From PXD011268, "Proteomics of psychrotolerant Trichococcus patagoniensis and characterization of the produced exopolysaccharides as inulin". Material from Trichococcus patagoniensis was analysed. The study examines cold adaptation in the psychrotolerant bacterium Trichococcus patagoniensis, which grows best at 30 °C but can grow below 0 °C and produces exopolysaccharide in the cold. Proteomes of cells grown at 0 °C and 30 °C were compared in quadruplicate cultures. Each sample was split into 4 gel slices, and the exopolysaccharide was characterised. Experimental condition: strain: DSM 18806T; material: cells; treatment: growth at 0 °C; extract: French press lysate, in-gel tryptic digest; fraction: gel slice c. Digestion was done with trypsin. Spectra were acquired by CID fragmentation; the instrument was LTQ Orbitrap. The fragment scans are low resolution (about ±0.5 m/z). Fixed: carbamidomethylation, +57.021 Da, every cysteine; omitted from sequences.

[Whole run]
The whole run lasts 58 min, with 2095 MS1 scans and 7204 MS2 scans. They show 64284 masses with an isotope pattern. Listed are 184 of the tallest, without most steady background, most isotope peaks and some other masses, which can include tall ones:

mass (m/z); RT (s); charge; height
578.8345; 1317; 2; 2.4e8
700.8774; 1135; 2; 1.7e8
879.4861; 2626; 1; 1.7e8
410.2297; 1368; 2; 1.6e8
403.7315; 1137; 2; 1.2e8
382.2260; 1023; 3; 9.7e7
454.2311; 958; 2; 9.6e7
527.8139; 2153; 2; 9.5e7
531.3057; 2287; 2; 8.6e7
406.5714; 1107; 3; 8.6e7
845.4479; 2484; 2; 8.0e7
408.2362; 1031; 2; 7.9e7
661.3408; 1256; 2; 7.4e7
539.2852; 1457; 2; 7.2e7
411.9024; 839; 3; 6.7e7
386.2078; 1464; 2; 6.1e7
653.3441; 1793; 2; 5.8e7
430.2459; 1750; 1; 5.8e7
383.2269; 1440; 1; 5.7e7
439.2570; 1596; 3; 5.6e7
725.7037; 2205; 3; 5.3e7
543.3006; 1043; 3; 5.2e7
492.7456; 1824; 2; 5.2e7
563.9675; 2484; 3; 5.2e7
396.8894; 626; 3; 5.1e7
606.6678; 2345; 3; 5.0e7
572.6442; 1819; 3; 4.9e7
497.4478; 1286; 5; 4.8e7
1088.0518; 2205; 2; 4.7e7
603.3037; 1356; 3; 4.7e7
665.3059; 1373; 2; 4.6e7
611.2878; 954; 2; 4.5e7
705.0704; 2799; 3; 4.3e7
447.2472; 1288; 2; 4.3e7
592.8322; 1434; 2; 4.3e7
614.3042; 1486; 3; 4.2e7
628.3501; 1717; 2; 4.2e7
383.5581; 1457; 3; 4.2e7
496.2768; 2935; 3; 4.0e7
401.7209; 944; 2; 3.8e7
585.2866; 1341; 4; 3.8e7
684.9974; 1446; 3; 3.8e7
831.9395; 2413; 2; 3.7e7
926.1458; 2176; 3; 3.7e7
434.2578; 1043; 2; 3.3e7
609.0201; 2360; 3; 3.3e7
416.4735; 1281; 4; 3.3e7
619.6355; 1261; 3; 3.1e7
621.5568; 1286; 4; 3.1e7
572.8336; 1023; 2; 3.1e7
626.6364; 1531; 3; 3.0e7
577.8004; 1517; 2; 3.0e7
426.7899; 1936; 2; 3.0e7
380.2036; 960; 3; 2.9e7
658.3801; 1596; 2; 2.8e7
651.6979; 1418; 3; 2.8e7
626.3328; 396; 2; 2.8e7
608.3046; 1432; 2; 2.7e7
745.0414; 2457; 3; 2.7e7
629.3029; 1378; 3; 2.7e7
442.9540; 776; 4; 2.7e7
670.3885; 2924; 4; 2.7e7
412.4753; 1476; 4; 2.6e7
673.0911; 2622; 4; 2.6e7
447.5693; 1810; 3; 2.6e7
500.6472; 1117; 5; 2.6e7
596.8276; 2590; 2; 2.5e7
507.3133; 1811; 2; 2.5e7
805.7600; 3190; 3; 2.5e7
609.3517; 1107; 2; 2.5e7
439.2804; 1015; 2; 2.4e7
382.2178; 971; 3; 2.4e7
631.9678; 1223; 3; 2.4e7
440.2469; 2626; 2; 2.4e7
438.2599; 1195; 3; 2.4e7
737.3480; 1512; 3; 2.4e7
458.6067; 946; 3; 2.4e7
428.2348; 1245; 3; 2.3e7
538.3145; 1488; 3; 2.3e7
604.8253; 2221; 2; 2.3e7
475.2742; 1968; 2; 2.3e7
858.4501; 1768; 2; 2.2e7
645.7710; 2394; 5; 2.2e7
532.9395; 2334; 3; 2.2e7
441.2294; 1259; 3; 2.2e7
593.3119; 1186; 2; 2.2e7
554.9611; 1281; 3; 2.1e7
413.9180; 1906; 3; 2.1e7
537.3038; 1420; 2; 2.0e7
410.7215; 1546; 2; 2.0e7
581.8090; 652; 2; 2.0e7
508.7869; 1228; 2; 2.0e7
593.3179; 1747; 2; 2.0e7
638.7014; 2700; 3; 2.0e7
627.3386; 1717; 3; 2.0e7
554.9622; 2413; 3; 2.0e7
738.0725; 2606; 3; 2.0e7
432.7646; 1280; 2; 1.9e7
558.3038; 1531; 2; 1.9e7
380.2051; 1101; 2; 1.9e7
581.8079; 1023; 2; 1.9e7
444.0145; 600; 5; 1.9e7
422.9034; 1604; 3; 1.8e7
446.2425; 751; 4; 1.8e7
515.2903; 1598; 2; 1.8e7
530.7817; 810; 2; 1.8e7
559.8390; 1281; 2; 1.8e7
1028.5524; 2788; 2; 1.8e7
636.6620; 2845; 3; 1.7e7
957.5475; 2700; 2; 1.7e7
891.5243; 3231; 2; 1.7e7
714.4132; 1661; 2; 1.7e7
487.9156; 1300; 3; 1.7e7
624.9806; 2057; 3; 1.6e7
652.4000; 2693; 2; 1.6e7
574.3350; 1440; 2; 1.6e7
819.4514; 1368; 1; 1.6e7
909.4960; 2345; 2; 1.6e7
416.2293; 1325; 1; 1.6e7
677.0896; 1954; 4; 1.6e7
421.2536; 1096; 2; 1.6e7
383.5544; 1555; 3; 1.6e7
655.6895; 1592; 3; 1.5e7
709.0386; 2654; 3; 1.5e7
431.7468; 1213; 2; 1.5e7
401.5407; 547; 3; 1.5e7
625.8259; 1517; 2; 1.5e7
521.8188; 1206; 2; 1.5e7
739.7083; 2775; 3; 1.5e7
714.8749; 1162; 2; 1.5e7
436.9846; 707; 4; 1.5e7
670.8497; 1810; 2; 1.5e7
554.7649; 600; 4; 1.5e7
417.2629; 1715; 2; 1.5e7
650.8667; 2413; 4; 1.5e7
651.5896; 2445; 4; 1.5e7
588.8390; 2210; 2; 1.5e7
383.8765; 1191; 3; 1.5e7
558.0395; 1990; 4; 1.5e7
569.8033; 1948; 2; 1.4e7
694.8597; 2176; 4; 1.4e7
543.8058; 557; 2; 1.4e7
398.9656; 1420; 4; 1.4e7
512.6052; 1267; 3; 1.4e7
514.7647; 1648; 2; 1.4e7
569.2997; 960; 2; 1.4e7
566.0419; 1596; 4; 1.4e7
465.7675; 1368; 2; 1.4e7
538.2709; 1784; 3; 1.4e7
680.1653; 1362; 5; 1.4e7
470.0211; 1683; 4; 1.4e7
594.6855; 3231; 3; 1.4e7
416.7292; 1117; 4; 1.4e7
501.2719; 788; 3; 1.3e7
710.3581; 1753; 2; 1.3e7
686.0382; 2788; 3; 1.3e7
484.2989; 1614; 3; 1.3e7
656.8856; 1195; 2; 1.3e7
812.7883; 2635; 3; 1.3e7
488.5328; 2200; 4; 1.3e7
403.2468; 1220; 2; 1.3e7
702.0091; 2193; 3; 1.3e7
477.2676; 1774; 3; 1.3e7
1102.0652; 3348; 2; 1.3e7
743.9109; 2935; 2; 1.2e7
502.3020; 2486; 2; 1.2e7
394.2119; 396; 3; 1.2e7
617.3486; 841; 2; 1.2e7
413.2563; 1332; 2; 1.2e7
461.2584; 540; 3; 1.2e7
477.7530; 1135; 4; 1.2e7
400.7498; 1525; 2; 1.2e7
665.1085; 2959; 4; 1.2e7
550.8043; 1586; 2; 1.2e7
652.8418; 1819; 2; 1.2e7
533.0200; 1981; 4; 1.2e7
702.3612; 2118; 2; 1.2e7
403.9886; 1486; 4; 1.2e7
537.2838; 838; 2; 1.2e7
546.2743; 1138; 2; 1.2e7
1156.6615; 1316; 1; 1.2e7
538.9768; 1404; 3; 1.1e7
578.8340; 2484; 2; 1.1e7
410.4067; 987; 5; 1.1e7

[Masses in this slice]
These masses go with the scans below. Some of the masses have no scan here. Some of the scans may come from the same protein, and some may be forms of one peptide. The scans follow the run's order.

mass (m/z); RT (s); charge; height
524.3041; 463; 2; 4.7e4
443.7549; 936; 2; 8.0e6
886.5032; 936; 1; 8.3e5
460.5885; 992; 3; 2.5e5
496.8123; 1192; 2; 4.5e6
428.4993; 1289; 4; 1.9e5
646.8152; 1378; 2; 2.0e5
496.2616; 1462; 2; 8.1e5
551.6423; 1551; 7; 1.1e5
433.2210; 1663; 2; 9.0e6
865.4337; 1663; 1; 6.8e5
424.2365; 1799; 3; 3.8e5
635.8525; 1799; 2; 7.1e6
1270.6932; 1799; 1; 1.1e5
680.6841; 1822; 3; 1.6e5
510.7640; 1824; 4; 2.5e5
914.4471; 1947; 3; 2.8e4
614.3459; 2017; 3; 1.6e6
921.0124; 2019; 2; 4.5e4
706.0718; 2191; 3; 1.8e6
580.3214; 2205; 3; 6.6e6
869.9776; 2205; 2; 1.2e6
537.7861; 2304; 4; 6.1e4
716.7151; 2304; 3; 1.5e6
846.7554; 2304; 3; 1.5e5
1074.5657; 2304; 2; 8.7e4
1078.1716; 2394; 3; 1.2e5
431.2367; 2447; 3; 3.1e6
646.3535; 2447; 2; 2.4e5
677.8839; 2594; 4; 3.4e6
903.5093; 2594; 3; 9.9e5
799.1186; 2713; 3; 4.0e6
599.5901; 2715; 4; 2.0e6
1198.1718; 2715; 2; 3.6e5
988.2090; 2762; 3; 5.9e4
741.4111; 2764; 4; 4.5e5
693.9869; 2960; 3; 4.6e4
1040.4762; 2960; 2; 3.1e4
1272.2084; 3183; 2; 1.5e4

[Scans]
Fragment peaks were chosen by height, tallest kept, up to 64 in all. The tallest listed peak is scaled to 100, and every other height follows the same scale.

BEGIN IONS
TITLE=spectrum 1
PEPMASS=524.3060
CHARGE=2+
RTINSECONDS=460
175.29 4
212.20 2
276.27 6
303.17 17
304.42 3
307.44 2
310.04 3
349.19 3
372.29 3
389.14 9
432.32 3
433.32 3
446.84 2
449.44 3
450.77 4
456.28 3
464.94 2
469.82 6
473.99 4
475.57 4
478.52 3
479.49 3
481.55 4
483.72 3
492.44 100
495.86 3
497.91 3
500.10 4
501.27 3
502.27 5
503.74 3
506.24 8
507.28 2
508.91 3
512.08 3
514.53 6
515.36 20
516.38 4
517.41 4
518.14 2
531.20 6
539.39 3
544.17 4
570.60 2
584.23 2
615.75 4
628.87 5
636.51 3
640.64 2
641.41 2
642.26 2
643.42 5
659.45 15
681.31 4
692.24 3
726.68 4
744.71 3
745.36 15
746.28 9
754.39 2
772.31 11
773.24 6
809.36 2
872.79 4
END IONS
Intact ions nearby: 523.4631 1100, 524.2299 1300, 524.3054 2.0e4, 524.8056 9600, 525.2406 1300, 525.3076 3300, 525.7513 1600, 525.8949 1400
Assigned peaks:
ion	m/z
y2 +KR	303.17
y3 +E	432.32
y4 +V	531.20
y5 +Q	659.45
y6 +L	772.31
b3 +M(+15.99)KL	389.14
b6 +QVE	745.36
y6-H2O	754.39
b3-NH3	372.29
precursor-H2O++	515.36
b6 M+1	746.28
y6 M+1	773.24
Interpretation: M(+15.99)KLQVEKR
ID confidence: confident, 99%
From: Large ribosomal subunit protein bL25 (rplY, A0A2T5IE17)

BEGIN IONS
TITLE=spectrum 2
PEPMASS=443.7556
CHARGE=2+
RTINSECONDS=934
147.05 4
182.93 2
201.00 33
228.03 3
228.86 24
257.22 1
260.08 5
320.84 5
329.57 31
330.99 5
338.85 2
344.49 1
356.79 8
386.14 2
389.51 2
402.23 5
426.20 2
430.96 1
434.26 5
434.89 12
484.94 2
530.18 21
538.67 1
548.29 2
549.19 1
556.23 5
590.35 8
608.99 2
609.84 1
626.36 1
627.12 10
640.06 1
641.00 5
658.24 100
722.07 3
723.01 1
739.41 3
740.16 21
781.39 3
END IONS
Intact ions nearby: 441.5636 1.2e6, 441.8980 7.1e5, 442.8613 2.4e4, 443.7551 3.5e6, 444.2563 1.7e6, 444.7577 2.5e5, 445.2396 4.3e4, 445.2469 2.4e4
Assigned peaks:
ion	m/z
y1 +K	147.05
y2 +L	260.08
y3 +A	330.99
y4 +A	402.23
y5 +Q	530.18
y6 +Q	658.24
y6++	329.57
y7++ +I	386.14
b2 +DI	228.86
b4 +QQ	484.94
b5 +A	556.23
b6 +A	627.12
b7 +L	740.16
b7-H2O	722.07
a2	201.00
precursor-H2O++	434.89
b7-H2O M+1	723.01
Interpretation: DIQQAALK
ID confidence: confident, 99%
From: Large ribosomal subunit protein bL25 (rplY, A0A2T5IE17)

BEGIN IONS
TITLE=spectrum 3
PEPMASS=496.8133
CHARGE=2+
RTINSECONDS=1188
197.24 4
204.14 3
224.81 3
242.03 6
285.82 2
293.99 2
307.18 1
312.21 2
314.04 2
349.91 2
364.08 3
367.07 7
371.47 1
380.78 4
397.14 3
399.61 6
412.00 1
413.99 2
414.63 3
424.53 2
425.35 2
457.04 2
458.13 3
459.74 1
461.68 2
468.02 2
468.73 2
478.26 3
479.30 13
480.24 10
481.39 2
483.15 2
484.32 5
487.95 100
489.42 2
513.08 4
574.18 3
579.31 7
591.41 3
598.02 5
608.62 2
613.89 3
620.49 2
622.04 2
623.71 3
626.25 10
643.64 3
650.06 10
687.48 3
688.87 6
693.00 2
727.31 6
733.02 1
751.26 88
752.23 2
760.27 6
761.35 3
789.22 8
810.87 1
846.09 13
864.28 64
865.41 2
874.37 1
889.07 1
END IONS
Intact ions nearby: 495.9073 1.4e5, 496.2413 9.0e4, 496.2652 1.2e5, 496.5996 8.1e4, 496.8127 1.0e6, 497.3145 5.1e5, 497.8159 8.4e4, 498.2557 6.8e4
Assigned peaks:
ion	m/z
y2 +GK	204.14
y3 +Y	367.07
y5 +VI	579.31
y6 +A	650.06
y7 +T	751.26
y8 +L	864.28
b2 +KL	242.03
b4 +TA	413.99
b5 +V	513.08
b6 +I	626.25
b7 +Y	789.22
b4-NH3	397.14
precursor-H2O++	487.95
y7 M+1	752.23
y8 M+1	865.41
Interpretation: KLTAVIYGK
ID confidence: confident, 99%
From: Large ribosomal subunit protein bL25 (rplY, A0A2T5IE17)

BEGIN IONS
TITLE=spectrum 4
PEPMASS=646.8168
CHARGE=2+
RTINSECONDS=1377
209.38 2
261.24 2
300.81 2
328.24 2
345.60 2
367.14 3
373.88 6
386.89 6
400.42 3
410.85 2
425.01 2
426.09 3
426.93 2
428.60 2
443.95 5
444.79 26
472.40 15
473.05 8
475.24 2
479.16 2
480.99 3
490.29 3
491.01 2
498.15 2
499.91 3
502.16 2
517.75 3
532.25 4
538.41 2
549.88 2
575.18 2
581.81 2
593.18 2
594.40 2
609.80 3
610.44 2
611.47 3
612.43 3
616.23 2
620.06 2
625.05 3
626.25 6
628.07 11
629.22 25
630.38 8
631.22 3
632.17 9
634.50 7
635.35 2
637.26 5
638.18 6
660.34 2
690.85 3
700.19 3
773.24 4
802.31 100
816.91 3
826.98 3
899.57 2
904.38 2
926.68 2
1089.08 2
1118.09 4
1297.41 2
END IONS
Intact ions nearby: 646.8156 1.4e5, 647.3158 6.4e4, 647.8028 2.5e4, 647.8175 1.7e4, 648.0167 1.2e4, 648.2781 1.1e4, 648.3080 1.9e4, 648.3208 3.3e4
Assigned peaks:
ion	m/z
y3 +YGK	367.14
y6 +GPL	634.50
y8 +PA	802.31
b4-H2O	473.05
y6 M+1	635.35
Interpretation: EM(+15.99)DVPAGPLYGK
ID confidence: fairly confident, 90%
From: Ribonuclease Z (rnz, A0A2T5IKC1)

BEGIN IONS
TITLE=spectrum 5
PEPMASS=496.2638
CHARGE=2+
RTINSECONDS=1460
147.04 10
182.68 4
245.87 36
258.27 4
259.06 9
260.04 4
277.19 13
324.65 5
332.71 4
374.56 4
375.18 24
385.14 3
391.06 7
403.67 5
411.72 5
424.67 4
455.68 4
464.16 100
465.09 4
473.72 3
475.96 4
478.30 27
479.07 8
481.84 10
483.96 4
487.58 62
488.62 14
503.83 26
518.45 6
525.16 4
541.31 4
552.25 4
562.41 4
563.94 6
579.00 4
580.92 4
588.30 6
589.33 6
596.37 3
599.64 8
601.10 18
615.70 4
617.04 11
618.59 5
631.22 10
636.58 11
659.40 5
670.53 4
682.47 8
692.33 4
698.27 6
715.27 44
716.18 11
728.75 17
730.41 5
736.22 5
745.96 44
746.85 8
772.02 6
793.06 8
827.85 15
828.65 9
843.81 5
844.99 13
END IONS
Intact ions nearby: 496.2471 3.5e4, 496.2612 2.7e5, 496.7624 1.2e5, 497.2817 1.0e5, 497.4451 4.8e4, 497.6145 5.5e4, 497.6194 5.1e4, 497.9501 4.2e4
Assigned peaks:
ion	m/z
y1 +K	147.04
y2 +V	245.87
y3 +E	375.18
y5 +IL	601.10
y6 +N	715.27
b3 +M(+15.99)EN	391.06
b4 +I	503.83
b5 +L	617.04
b6 +E	745.96
b7 +V	844.99
y6-NH3	698.27
y6 M+1	716.18
b6 M+1	746.85
Interpretation: M(+15.99)ENILEVK
ID confidence: confident, 99%
From: Oligopeptide transport system ATP-binding protein (C8U37_10837, A0A2T5IKZ8)

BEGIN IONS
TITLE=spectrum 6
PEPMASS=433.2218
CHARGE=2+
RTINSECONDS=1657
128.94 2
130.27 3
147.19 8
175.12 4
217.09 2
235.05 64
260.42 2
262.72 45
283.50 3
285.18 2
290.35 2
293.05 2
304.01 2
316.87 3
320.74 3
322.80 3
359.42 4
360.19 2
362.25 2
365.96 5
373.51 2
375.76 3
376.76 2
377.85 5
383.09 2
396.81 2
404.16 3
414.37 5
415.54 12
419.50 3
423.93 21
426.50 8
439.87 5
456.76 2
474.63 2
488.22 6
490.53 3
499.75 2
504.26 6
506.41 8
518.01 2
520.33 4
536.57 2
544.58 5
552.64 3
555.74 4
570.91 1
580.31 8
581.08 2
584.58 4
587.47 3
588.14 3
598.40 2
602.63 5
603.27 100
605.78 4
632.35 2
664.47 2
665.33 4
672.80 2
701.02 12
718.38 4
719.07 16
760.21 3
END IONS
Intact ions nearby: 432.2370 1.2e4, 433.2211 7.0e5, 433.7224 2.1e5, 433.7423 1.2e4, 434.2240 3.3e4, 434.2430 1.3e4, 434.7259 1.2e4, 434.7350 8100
Assigned peaks:
ion	m/z
y1 +K	147.19
y4 +EVL	488.22
y5 +D	603.27
b2 +DF	262.72
b3 +D	377.85
b6 +EVL	719.07
b5-H2O	588.14
b6-H2O	701.02
a2	235.05
precursor-H2O++	423.93
Interpretation: DFDEVLK
ID confidence: confident, 99%
From: Large ribosomal subunit protein bL25 (rplY, A0A2T5IE17)

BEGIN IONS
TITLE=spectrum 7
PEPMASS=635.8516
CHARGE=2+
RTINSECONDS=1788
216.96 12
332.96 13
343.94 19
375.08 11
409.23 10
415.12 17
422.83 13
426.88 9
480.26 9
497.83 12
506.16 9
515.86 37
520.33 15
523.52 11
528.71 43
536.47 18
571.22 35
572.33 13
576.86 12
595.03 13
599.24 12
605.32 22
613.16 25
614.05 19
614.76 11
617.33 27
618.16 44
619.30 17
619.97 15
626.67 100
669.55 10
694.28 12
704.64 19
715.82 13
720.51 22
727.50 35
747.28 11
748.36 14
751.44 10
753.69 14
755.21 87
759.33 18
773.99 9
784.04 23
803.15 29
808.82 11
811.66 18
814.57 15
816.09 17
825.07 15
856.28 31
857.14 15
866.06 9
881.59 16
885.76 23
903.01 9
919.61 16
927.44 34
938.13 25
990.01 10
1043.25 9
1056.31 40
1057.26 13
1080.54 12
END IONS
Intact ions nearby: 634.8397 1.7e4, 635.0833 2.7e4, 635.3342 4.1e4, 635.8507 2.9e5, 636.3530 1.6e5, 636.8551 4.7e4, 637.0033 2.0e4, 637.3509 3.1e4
Assigned peaks:
ion	m/z
y3 +DAK	332.96
y7	755.21
y8 +T	856.28
y9 +A	927.44
y10 +E	1056.31
y10++	528.71
b3 +DVE	343.94
b4 +A	415.12
b5 +T	515.86
b6 +P	613.16
b8 +VL	825.07
b9 +L	938.13
b6-H2O	595.03
precursor-H2O++	626.67
y8 M+1	857.14
y10 M+1	1057.26
Interpretation: DVEATPVLLDAK
ID confidence: confident, 99%
From: Large ribosomal subunit protein bL25 (rplY, A0A2T5IE17)

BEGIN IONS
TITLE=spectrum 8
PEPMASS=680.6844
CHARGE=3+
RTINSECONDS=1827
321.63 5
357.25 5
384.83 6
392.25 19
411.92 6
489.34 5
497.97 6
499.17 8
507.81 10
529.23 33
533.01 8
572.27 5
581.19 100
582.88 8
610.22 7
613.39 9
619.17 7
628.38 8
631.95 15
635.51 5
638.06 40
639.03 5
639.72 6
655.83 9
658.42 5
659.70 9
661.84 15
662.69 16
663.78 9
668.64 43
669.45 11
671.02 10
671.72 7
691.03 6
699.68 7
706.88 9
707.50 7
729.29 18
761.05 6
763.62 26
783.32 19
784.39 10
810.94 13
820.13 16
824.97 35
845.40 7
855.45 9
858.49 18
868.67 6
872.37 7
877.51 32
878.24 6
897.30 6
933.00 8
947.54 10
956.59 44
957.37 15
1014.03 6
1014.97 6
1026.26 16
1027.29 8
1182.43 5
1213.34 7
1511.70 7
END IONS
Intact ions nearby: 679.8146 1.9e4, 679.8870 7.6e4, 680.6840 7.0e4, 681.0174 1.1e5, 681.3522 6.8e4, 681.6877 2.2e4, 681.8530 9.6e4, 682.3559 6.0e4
Assigned peaks:
ion	m/z
y3 +GCR	392.25
y4 +H	529.23
y5++ +L	321.63
y6 +S	729.29
y7 +E	858.49
y8 +V	957.37
y9++ +G	507.81
y10++ +E	572.27
y12++ +RI	706.88
y13++ +I	763.62
y14++ +I	820.13
y15++ +D	877.51
y17++ +GT	956.59
y17+++	638.06
y18+++ +A	661.84
b7	628.38
b15	1511.70
b16++ +H	824.97
y14-H2O++	810.94
y17-H2O++	947.54
b7-H2O	610.22
b12-H2O++	582.88
Interpretation: GAGTDIIRIEGVESLHGCR
ID confidence: confident, 99%
From: UDP-N-acetylglucosamine 1-carboxyvinyltransferase (murA, A0A2T5IF24)

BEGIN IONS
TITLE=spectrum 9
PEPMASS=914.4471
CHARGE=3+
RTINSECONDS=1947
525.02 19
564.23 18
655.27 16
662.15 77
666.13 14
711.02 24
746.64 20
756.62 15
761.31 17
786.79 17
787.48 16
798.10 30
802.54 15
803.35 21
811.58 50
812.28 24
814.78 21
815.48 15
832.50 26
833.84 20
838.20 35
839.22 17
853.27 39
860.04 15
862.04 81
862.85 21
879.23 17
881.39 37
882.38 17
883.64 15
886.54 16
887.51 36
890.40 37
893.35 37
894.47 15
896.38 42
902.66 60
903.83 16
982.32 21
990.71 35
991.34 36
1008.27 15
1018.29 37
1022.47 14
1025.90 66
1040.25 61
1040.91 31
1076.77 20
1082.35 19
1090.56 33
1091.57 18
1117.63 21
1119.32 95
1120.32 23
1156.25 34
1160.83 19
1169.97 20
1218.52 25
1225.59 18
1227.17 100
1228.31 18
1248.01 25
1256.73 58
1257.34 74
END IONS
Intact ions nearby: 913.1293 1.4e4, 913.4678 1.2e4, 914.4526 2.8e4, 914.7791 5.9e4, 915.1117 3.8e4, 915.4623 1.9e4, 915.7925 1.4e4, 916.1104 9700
Assigned peaks:
ion	m/z
y6	662.15
y7 +V	761.31
y8 +E	890.40
y10 +GA	1018.29
y11 +T	1119.32
y15++	786.79
y16++ +G	814.78
y17++ +Q	879.23
y19++ +FM(+15.99)	1025.90
y21++ +M(+15.99)I	1156.25
y23++ +SD	1257.34
y24+++ +E	881.39
b7	838.20
b14++	811.58
b18++	991.34
b19++ +V	1040.25
b22++ +TAS	1169.97
b23-H2O++	1218.52
b7 M+1	839.22
y11 M+1	1120.32
Interpretation: VESDM(+15.99)IFM(+15.99)QGPNKLTGAEVTASDLR
ID confidence: confident, 99%
From: UDP-N-acetylglucosamine 1-carboxyvinyltransferase (murA, A0A2T5IF24)

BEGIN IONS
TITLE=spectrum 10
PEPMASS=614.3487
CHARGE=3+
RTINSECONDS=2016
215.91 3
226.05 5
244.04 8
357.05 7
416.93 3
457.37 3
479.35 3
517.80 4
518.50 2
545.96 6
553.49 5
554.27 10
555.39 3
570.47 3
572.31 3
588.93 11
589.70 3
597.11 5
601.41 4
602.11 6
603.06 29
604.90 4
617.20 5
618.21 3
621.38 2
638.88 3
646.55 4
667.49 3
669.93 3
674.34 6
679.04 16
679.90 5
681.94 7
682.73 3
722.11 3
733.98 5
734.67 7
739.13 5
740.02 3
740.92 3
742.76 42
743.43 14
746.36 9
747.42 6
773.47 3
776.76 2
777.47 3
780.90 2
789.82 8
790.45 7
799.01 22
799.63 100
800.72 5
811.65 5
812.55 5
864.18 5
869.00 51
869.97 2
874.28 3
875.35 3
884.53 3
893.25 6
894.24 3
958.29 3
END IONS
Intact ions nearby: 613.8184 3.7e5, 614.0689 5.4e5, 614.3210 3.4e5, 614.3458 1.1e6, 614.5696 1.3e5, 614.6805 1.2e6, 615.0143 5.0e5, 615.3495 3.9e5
Assigned peaks:
ion	m/z
y6	674.34
y7 +V	773.47
y10++ +ELQ	572.31
y12++ +NV	679.04
y13++ +Q	742.76
y14++ +I	799.63
b2 +NE	244.04
b3 +I	357.05
b2-H2O	226.05
b13-H2O++	746.36
Interpretation: NEIQNVELQVITKGQK
ID confidence: confident, 99%
From: Large ribosomal subunit protein bL25 (rplY, A0A2T5IE17)

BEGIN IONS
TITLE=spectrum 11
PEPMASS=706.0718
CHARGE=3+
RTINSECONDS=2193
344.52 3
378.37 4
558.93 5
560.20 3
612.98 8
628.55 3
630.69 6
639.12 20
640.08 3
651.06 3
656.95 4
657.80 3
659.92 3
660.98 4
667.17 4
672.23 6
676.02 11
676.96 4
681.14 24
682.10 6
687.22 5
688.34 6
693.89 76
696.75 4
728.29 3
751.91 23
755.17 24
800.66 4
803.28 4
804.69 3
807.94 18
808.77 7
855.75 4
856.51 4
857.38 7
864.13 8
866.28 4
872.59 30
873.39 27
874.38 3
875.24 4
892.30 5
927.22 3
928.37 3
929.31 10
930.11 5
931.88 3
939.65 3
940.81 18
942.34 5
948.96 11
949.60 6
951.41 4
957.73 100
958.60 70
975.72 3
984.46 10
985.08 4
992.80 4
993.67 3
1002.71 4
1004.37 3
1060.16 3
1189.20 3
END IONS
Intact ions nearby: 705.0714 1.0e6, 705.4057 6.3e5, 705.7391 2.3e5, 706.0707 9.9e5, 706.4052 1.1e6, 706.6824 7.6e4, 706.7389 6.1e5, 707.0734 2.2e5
Assigned peaks:
ion	m/z
y7	755.17
y8 +T	856.51
b13++	681.14
Interpretation: LTAVIYGKDVEATPVLLDAK
ID confidence: confident, 99%
From: Large ribosomal subunit protein bL25 (rplY, A0A2T5IE17)

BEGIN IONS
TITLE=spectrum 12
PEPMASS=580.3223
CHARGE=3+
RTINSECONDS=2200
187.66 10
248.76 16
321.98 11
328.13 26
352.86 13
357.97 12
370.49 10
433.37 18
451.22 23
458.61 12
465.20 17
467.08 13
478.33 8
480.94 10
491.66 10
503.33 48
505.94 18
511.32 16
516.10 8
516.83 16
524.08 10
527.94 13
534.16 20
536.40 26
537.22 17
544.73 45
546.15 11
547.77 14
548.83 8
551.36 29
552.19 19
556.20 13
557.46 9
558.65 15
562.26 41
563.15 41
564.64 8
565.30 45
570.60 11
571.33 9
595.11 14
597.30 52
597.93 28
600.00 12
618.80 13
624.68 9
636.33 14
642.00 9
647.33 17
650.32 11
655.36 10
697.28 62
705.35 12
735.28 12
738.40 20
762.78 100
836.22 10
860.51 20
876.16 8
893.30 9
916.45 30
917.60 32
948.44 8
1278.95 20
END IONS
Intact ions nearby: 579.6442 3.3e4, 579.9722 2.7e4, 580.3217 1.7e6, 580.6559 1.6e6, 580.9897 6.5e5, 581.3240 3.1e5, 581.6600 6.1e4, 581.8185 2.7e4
Assigned peaks:
ion	m/z
y11++	597.30
y12++ +V	647.33
y13++ +T	697.28
y14++ +M	762.78
b5	546.15
b8 +PIH	893.30
b3-H2O	328.13
b7-H2O or b14-H2O++	738.40
Interpretation: LTMTVPIHLVGSEDVK
ID confidence: fairly confident, 90%
From: Large ribosomal subunit protein bL25 (rplY, A0A2T5IE17)

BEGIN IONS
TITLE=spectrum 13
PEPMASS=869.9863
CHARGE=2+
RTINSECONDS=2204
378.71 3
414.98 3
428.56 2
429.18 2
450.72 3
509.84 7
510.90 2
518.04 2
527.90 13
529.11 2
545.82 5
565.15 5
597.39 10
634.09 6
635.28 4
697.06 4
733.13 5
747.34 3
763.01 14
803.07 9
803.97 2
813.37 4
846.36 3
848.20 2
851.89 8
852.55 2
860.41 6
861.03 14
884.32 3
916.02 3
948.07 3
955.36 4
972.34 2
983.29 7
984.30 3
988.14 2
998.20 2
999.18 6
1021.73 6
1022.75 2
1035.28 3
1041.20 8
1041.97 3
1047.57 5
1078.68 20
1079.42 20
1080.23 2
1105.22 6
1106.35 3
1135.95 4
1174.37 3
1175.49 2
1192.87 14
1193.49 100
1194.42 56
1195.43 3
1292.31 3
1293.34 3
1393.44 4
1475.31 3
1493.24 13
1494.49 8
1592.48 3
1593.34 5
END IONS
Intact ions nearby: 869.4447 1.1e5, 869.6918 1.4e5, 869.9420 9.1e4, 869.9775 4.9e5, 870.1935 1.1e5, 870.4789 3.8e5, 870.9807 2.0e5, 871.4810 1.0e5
Assigned peaks:
ion	m/z
y6	634.09
y7 +V	733.13
y8 +L	846.36
y9 +H	983.29
y11 +PI	1193.49
y11++	597.39
y14++ +MTV	763.01
y15++ +T	813.37
y10-NH3	1079.42
a5	518.04
precursor-H2O++	861.03
y9 M+1	984.30
y10-NH3 M+1	1080.23
y11 M+1	1194.42
Interpretation: LTMTVPIHLVGSEDVK
ID confidence: confident, 99%
From: Large ribosomal subunit protein bL25 (rplY, A0A2T5IE17)

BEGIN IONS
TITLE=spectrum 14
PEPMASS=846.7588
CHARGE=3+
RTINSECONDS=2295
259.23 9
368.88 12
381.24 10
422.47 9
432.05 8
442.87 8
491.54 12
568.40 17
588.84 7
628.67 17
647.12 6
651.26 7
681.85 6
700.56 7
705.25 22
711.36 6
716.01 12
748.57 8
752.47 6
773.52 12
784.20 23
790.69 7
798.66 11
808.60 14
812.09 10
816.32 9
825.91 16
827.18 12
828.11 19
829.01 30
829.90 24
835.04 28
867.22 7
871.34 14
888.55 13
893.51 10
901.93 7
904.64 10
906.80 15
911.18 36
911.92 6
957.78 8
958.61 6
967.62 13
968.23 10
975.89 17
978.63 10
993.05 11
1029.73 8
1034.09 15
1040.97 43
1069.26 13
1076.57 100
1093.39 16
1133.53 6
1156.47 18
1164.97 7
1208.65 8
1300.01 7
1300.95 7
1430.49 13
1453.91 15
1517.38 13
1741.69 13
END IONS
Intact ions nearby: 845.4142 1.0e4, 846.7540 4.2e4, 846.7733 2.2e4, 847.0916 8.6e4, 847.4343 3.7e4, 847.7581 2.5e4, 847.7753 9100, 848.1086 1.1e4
Assigned peaks:
ion	m/z
y13++	716.01
y14++ +D	773.52
y16++ +FQ	911.18
y17++ +I	967.62
y18++ +M(+15.99)	1040.97
y19++ +A	1076.57
y20++ +I	1133.53
b15++	827.18
y16-H2O++	901.93
Interpretation: GSEIAM(+15.99)IFQDPM(+15.99)TSLNPTQKIGK
ID confidence: fairly confident, 90%
From: Oligopeptide transport system ATP-binding protein (C8U37_10837, A0A2T5IKZ8)

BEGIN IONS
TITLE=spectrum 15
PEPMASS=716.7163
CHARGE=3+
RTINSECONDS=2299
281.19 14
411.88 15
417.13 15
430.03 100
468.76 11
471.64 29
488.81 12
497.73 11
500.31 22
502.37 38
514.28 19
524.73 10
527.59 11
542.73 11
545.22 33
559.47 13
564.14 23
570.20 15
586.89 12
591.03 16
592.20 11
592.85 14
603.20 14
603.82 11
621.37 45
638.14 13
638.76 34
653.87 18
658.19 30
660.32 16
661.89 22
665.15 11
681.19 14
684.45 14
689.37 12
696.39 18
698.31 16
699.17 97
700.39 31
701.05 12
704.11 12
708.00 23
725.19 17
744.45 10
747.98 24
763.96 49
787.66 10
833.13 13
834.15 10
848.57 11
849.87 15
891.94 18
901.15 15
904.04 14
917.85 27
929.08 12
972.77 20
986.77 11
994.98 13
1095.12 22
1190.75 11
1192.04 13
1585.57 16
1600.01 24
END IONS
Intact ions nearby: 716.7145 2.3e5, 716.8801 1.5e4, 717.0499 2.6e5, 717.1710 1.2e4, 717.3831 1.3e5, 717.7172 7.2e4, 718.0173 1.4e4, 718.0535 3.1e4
Assigned peaks:
ion	m/z
y6	564.14
y7 +G	621.37
y18+++	586.89
b13++	658.19
b18++	901.15
y7-H2O	603.20
b17-H2O++	848.57
b18-H2O++	891.94
y5-H2O or y9++	417.13
Interpretation: GVSFDLKPGETLAIVGESGSGK
ID confidence: fairly confident, 90%
From: Oligopeptide transport system ATP-binding protein (C8U37_10837, A0A2T5IKZ8)

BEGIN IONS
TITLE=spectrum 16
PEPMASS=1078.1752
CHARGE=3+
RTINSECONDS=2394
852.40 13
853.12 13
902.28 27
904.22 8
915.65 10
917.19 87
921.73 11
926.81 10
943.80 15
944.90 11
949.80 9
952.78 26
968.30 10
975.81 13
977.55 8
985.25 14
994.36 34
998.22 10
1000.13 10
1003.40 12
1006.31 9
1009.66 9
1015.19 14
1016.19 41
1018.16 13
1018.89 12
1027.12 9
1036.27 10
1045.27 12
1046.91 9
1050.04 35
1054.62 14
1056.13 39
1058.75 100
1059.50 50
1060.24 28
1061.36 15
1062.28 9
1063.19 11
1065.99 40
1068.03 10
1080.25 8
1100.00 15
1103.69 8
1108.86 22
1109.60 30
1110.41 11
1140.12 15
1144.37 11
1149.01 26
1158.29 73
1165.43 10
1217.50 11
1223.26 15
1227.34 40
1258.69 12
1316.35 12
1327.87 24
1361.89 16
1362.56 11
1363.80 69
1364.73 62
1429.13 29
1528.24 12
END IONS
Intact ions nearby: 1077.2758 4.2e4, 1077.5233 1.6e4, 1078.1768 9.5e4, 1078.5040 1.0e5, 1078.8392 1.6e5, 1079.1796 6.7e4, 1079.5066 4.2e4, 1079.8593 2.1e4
Assigned peaks: no assignments
Interpretation: unidentified

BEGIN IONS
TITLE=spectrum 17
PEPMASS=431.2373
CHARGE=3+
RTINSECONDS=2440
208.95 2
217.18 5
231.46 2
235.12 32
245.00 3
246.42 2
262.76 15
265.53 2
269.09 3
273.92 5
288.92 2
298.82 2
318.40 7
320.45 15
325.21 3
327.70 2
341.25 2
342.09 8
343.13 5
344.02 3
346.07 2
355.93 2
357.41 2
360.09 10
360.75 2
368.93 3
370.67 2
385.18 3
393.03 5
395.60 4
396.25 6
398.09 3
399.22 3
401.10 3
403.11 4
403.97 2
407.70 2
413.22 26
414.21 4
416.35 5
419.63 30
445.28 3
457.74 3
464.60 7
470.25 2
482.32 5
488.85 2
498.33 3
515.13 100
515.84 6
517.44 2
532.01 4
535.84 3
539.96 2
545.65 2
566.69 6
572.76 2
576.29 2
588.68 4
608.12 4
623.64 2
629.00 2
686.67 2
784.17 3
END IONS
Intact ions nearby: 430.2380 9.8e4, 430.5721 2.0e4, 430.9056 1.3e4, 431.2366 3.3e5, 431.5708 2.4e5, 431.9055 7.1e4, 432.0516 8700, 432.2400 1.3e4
Assigned peaks:
ion	m/z
y4	445.28
y7+++ +VLK	262.76
y9++ +DE	515.13
a2	235.12
b3-H2O or b6++	360.09
Interpretation: DFDEVLKQLGK
ID confidence: fairly confident, 95%
From: Large ribosomal subunit protein bL25 (rplY, A0A2T5IE17)

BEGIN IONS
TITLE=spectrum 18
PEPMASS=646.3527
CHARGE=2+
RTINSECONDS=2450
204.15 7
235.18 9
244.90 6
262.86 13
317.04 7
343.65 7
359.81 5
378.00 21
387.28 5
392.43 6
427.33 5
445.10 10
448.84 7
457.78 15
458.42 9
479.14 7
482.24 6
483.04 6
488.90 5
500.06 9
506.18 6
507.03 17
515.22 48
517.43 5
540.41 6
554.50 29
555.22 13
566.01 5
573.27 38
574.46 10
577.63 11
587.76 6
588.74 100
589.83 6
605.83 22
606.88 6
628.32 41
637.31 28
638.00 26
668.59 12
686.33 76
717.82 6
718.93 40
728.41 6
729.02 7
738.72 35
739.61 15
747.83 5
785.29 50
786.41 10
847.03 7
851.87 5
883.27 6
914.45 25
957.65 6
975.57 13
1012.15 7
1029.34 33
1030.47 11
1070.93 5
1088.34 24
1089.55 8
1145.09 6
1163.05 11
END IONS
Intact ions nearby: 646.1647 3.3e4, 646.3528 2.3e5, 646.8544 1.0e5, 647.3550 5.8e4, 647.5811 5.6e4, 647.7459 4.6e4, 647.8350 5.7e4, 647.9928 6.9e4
Against scan 6, the neutral mass is about 426.26 Da heavier. Recurring here: that scan's b2, b3 and b6. Shifted by that mass: that scan's y1 to 573.27 (y5 here), y4 to 914.45 (y8 here), y5 to 1029.34 (y9 here).
Assigned peaks:
ion	m/z
y2 +GK	204.15
y3 +L	317.04
y4 +Q	445.10
y5 +K	573.27
y6 +L	686.33
y6++	343.65
y7 +V	785.29
y8 +E	914.45
y8++	457.78
y9 +D	1029.34
y9++	515.22
y10++ +F	588.74
b2 +DF	262.86
b3 +D	378.00
b4 +E	507.03
b5 +V	605.83
b6 +L	718.93
b9 +KQL	1088.34
y5-H2O	555.22
b2-H2O	244.90
b3-H2O	359.81
b4-H2O	488.90
precursor-H2O++	637.31
precursor-NH3++	638.00
y5 M+1	574.46
b5 M+1	606.88
y7 M+1	786.41
y9 M+1	1030.47
Interpretation: DFDEVLKQLGK
ID confidence: confident, 99%
From: Large ribosomal subunit protein bL25 (rplY, A0A2T5IE17)

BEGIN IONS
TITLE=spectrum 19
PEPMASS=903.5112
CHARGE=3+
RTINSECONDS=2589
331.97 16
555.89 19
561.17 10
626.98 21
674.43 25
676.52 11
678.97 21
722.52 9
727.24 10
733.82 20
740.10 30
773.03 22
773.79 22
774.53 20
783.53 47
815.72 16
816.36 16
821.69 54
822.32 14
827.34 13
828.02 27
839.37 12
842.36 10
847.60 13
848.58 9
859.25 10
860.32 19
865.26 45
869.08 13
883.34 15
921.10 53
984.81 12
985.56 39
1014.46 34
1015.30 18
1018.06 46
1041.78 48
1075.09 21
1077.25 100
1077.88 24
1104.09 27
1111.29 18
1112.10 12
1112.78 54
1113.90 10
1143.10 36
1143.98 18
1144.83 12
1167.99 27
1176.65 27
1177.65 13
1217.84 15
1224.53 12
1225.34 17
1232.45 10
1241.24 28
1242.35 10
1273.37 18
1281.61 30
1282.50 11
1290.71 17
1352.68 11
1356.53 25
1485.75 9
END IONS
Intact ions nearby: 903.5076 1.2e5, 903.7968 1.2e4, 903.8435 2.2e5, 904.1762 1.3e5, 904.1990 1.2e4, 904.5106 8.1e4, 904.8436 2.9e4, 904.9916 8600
Relative to scan 10, the neutral mass is about 867.49 Da heavier. Recurring here: that scan's y6 and y12++. Moved by the same mass, divided by the ion's charge: that scan's b2 to 1111.29 (b10 here), y13++ to 1176.65 (y21++ here).
Assigned peaks:
ion	m/z
y3 +GQK	331.97
y5 +TK	561.17
y6 +I	674.43
y9 +LQV	1014.46
y12 +NVE	1356.53
y12++	678.97
y16++	921.10
y17++ +K	985.56
y18++ +L	1041.78
y19++ +A	1077.25
y20++ +A	1112.78
y21++ +Q	1176.65
y23+++ +IQ	865.26
b6	626.98
b7 +L	740.10
b10 +KNE	1111.29
b12 +IQ	1352.68
b14++ +NV	783.53
b18++	1018.06
b22++	1217.84
b23++ +Q	1281.61
y8-H2O	883.34
b13++ or y13-H2O++	733.82
b11 or y11-H2O	1224.53
y9 M+1	1015.30
b10 M+1	1112.10
Interpretation: DIQQAALKNEIQNVELQVITKGQK
ID confidence: confident, 99%
From: Large ribosomal subunit protein bL25 (rplY, A0A2T5IE17)

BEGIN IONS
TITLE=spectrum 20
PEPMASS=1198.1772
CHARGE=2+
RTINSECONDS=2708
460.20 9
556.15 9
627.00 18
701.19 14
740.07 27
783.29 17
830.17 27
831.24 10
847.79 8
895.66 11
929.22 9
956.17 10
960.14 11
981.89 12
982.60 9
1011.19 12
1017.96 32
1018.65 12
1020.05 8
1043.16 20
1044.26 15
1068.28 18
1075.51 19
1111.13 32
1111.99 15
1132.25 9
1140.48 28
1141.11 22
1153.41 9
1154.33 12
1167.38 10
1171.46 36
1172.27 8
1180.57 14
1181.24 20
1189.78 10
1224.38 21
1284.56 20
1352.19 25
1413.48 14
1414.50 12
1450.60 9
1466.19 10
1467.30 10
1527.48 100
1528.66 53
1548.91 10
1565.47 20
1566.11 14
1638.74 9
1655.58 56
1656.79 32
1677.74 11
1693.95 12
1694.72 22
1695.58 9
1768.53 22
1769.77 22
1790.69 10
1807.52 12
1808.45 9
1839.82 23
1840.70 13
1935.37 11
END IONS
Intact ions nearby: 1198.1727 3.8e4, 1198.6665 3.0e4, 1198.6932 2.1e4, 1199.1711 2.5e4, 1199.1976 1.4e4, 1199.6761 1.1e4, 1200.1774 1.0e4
Against scan 19, this peptide measures about 313.17 Da lighter. Shared peaks include scan 19's b6, b7, b10, b14++ and b18++. Moved by the same mass, divided by the ion's charge: that scan's y9 to 701.19 (y6 here), y12 to 1043.16 (y9 here), y21++ to 1020.05 (y18++ here).
Assigned peaks:
ion	m/z
y4	460.20
y6 +LQ	701.19
y7 +E	830.17
y8 +V	929.22
y9 +N	1043.16
y10 +Q	1171.46
y11 +I	1284.56
y12 +E	1413.48
y13 +N	1527.48
y14 +K	1655.58
y15 +L	1768.53
y16 +A	1839.82
y18++ +QA	1020.05
y20++ +IQ	1140.48
b6	627.00
b7 +L	740.07
b10 +KNE	1111.13
b11 +I	1224.38
b14 +QNV	1565.47
b14++	783.29
b15 +E	1694.72
b15++	847.79
b16 +L	1807.52
b18++ +QV	1017.96
y10-H2O	1153.41
y10-NH3	1154.33
b16-NH3	1790.69
b5 or b10++	556.15
y7 M+1	831.24
y9 M+1	1044.26
b10 M+1	1111.99
y10 M+1	1172.27
y12 M+1	1414.50
y13 M+1	1528.66
b15 M+1	1695.58
b16 M+1	1808.45
y16 M+1	1840.70
Interpretation: DIQQAALKNEIQNVELQVITK
ID confidence: confident, 99%
From: Large ribosomal subunit protein bL25 (rplY, A0A2T5IE17)

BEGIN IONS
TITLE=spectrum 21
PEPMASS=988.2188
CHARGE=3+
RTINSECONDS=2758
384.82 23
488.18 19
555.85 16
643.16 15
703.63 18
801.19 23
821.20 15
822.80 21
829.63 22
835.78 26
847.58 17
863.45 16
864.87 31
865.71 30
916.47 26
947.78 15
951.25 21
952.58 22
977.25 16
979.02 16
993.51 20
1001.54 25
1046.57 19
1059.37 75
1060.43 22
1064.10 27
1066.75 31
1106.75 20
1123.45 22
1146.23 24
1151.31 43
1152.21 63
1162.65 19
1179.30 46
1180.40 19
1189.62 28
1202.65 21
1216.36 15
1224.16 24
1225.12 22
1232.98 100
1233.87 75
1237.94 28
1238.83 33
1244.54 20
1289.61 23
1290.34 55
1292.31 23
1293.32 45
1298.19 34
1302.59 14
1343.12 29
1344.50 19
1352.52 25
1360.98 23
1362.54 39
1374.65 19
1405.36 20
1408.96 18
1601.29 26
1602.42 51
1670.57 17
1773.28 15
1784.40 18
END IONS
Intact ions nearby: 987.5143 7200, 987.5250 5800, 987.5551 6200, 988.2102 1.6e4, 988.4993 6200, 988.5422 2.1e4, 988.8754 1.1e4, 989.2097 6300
Assigned peaks:
ion	m/z
y4	488.18
y8	993.51
y10 +DA	1179.30
y11 +L	1292.31
y14++ +PVL	801.19
y18++	1001.54
y19++ +D	1059.37
y20++ +K	1123.45
y21++ +G	1151.31
y22++ +Y	1232.98
y23++ +I	1289.61
y25++ +AV	1374.65
b11	1189.62
b16++	835.78
b23++	1237.94
b24++ +E	1302.59
b25++ +V	1352.52
b26++ +L	1408.96
y22-H2O++	1224.16
b6-H2O	643.16
b25-H2O++	1343.12
y10 M+1	1180.40
Interpretation: LTAVIYGKDVEATPVLLDAKDFDEVLK
ID confidence: confident, 99%
From: Large ribosomal subunit protein bL25 (rplY, A0A2T5IE17)

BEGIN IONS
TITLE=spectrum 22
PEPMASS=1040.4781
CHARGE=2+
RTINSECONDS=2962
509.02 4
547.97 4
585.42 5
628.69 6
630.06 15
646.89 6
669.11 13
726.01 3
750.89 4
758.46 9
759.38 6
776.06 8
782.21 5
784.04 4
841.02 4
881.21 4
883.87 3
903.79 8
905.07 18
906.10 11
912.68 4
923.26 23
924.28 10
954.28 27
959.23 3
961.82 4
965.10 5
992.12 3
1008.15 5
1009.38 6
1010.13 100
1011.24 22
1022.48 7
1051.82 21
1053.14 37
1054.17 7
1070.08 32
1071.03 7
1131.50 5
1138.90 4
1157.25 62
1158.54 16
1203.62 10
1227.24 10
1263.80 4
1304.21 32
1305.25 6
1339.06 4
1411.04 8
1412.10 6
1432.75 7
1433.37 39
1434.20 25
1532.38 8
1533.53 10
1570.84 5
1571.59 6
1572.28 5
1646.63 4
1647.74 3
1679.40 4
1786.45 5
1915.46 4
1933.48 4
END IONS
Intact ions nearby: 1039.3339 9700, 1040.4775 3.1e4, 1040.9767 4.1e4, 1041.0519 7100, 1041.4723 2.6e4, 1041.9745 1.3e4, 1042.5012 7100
Assigned peaks:
ion	m/z
y5	509.02
y6 +C	669.11
y7 +L	782.21
y9 +PM	1010.13
y10 +F	1157.25
y11 +F	1304.21
y12 +E	1433.37
y13 +V	1532.38
y14 +N	1646.63
y15++ +C	903.79
y16++ +T	954.28
b5	547.97
b6 +V	646.89
b7 +E	776.06
b8 +F	923.26
b9 +F	1070.08
b13	1571.59
b16 +GSA	1786.45
b17 +F	1933.48
y9-H2O	992.12
b6-NH3	630.06
b8-H2O	905.07
b9-NH3	1053.14
b17-H2O	1915.46
b8 M+1	924.28
y9 M+1	1011.24
b9-NH3 M+1	1054.17
b9 M+1	1071.03
y11 M+1	1305.25
y12 M+1	1434.20
y13 M+1	1533.53
y14 M+1	1647.74
Interpretation: TATCNVEFFPMLCGSAFK
ID confidence: confident, 99%
From: Elongation factor G (fusA, A0A2T5IP98)

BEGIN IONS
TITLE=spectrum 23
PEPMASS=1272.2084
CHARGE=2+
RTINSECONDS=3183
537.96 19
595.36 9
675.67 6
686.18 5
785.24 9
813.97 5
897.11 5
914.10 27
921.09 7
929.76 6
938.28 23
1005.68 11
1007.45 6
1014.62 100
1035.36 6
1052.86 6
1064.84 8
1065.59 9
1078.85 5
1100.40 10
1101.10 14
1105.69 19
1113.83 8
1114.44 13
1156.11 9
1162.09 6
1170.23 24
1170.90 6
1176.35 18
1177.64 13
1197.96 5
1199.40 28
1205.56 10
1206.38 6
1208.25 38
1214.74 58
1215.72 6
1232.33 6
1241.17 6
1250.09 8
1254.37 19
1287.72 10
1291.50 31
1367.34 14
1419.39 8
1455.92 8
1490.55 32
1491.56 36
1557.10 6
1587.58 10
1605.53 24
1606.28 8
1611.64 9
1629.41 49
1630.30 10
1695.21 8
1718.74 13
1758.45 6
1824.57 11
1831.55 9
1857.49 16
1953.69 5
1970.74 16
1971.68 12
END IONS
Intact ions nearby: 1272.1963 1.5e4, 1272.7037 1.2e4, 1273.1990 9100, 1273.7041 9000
Compared with scan 18, the neutral mass is about 1251.71 Da heavier. Recurring here: that scan's y6, y7 and y8. Shifted by that mass, divided by the ion's charge: that scan's b3 to 1629.41 (b15 here), b4 to 1758.45 (b16 here), b5 to 1857.49 (b17 here), b6 to 1970.74 (b18 here), y10++ to 1214.74 (y22++ here).
Assigned peaks:
ion	m/z
y6	686.18
y7 +V	785.24
y8 +E	914.10
y10 +FD	1176.35
y11 +D	1291.50
y12 +K	1419.39
y13 +A	1490.55
y14 +D	1605.53
y15 +L	1718.74
y16 +L	1831.55
y18++ +PV	1014.62
y19++ +T	1064.84
y20++ +A	1100.40
y22++ +VE	1214.74
b9	938.28
b13	1367.34
b15 +FD	1629.41
b16 +E	1758.45
b17 +V	1857.49
b18 +L	1970.74
b20++ +KQ	1113.83
b21++ +L	1170.23
y8-NH3	897.11
y14-H2O	1587.58
y21-H2O++	1156.11
y22-H2O++	1205.56
b10-H2O	1035.36
b15-H2O	1611.64
b18-NH3	1953.69
y13 M+1	1491.56
b15 M+1	1630.30
b18 M+1	1971.68
Interpretation: DVEATPVLLDAKDFDEVLKQLGK
ID confidence: fairly confident, 90%
From: Large ribosomal subunit protein bL25 (rplY, A0A2T5IE17)

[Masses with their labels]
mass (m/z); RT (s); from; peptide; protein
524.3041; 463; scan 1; M(+15.99)KLQVEKR; rplY
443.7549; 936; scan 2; DIQQAALK; rplY
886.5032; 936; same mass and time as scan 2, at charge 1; DIQQAALK; rplY
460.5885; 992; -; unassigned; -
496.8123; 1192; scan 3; KLTAVIYGK; rplY
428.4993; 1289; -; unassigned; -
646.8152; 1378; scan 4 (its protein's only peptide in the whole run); EM(+15.99)DVPAGPLYGK; rnz (rests on one peptide)
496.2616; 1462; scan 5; M(+15.99)ENILEVK; Oligopeptide transport system ATP-binding protein (A0A2T5IKZ8)
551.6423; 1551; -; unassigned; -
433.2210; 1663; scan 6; DFDEVLK; rplY
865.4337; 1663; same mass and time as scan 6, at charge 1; DFDEVLK; rplY
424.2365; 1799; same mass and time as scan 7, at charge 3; DVEATPVLLDAK; rplY
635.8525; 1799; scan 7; DVEATPVLLDAK; rplY
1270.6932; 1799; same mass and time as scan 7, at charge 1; DVEATPVLLDAK; rplY
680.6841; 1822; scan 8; GAGTDIIRIEGVESLHGCR; murA
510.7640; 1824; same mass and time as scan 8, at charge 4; GAGTDIIRIEGVESLHGCR; murA
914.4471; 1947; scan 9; VESDM(+15.99)IFM(+15.99)QGPNKLTGAEVTASDLR; murA
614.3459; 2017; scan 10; NEIQNVELQVITKGQK; rplY
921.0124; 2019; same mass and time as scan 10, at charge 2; NEIQNVELQVITKGQK; rplY
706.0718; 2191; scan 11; LTAVIYGKDVEATPVLLDAK; rplY
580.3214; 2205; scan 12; LTMTVPIHLVGSEDVK; rplY
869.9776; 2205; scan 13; LTMTVPIHLVGSEDVK; rplY
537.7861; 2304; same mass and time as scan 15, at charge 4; GVSFDLKPGETLAIVGESGSGK; Oligopeptide transport system ATP-binding protein (A0A2T5IKZ8)
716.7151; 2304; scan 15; GVSFDLKPGETLAIVGESGSGK; Oligopeptide transport system ATP-binding protein (A0A2T5IKZ8)
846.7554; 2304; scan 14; GSEIAM(+15.99)IFQDPM(+15.99)TSLNPTQKIGK; Oligopeptide transport system ATP-binding protein (A0A2T5IKZ8)
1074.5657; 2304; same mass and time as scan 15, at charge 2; GVSFDLKPGETLAIVGESGSGK; Oligopeptide transport system ATP-binding protein (A0A2T5IKZ8)
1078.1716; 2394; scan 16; unassigned; -
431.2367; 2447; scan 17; DFDEVLKQLGK; rplY
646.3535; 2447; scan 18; DFDEVLKQLGK; rplY
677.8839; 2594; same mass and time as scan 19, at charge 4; DIQQAALKNEIQNVELQVITKGQK; rplY
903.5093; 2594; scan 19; DIQQAALKNEIQNVELQVITKGQK; rplY
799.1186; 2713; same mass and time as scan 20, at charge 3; DIQQAALKNEIQNVELQVITK; rplY
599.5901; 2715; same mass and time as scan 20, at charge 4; DIQQAALKNEIQNVELQVITK; rplY
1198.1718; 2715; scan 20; DIQQAALKNEIQNVELQVITK; rplY
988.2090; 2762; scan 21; LTAVIYGKDVEATPVLLDAKDFDEVLK; rplY
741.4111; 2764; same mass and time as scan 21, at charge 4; LTAVIYGKDVEATPVLLDAKDFDEVLK; rplY
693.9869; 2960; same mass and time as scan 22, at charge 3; TATCNVEFFPMLCGSAFK; fusA
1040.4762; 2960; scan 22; TATCNVEFFPMLCGSAFK; fusA
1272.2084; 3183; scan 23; DVEATPVLLDAKDFDEVLKQLGK; rplY

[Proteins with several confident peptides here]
- Scans 1, 2, 3, 6, 7, 10, 11, 12, 13, 17, 18, 19, 20, 21 and 23: 13 peptides of Large ribosomal subunit protein bL25 (rplY, A0A2T5IE17). These scans cover residues 1-8, 24-55 and 75-114 of its 198 residues.
- Scans 5, 14 and 15: 3 peptides of Oligopeptide transport system ATP-binding protein (C8U37_10837, A0A2T5IKZ8). These scans cover residues 1-8, 26-47 and 89-111 of its 381 residues.
- Scans 8 and 9: 2 peptides of UDP-N-acetylglucosamine 1-carboxyvinyltransferase (murA, A0A2T5IF24). These scans cover residues 211-229 and 350-374 of its 423 residues.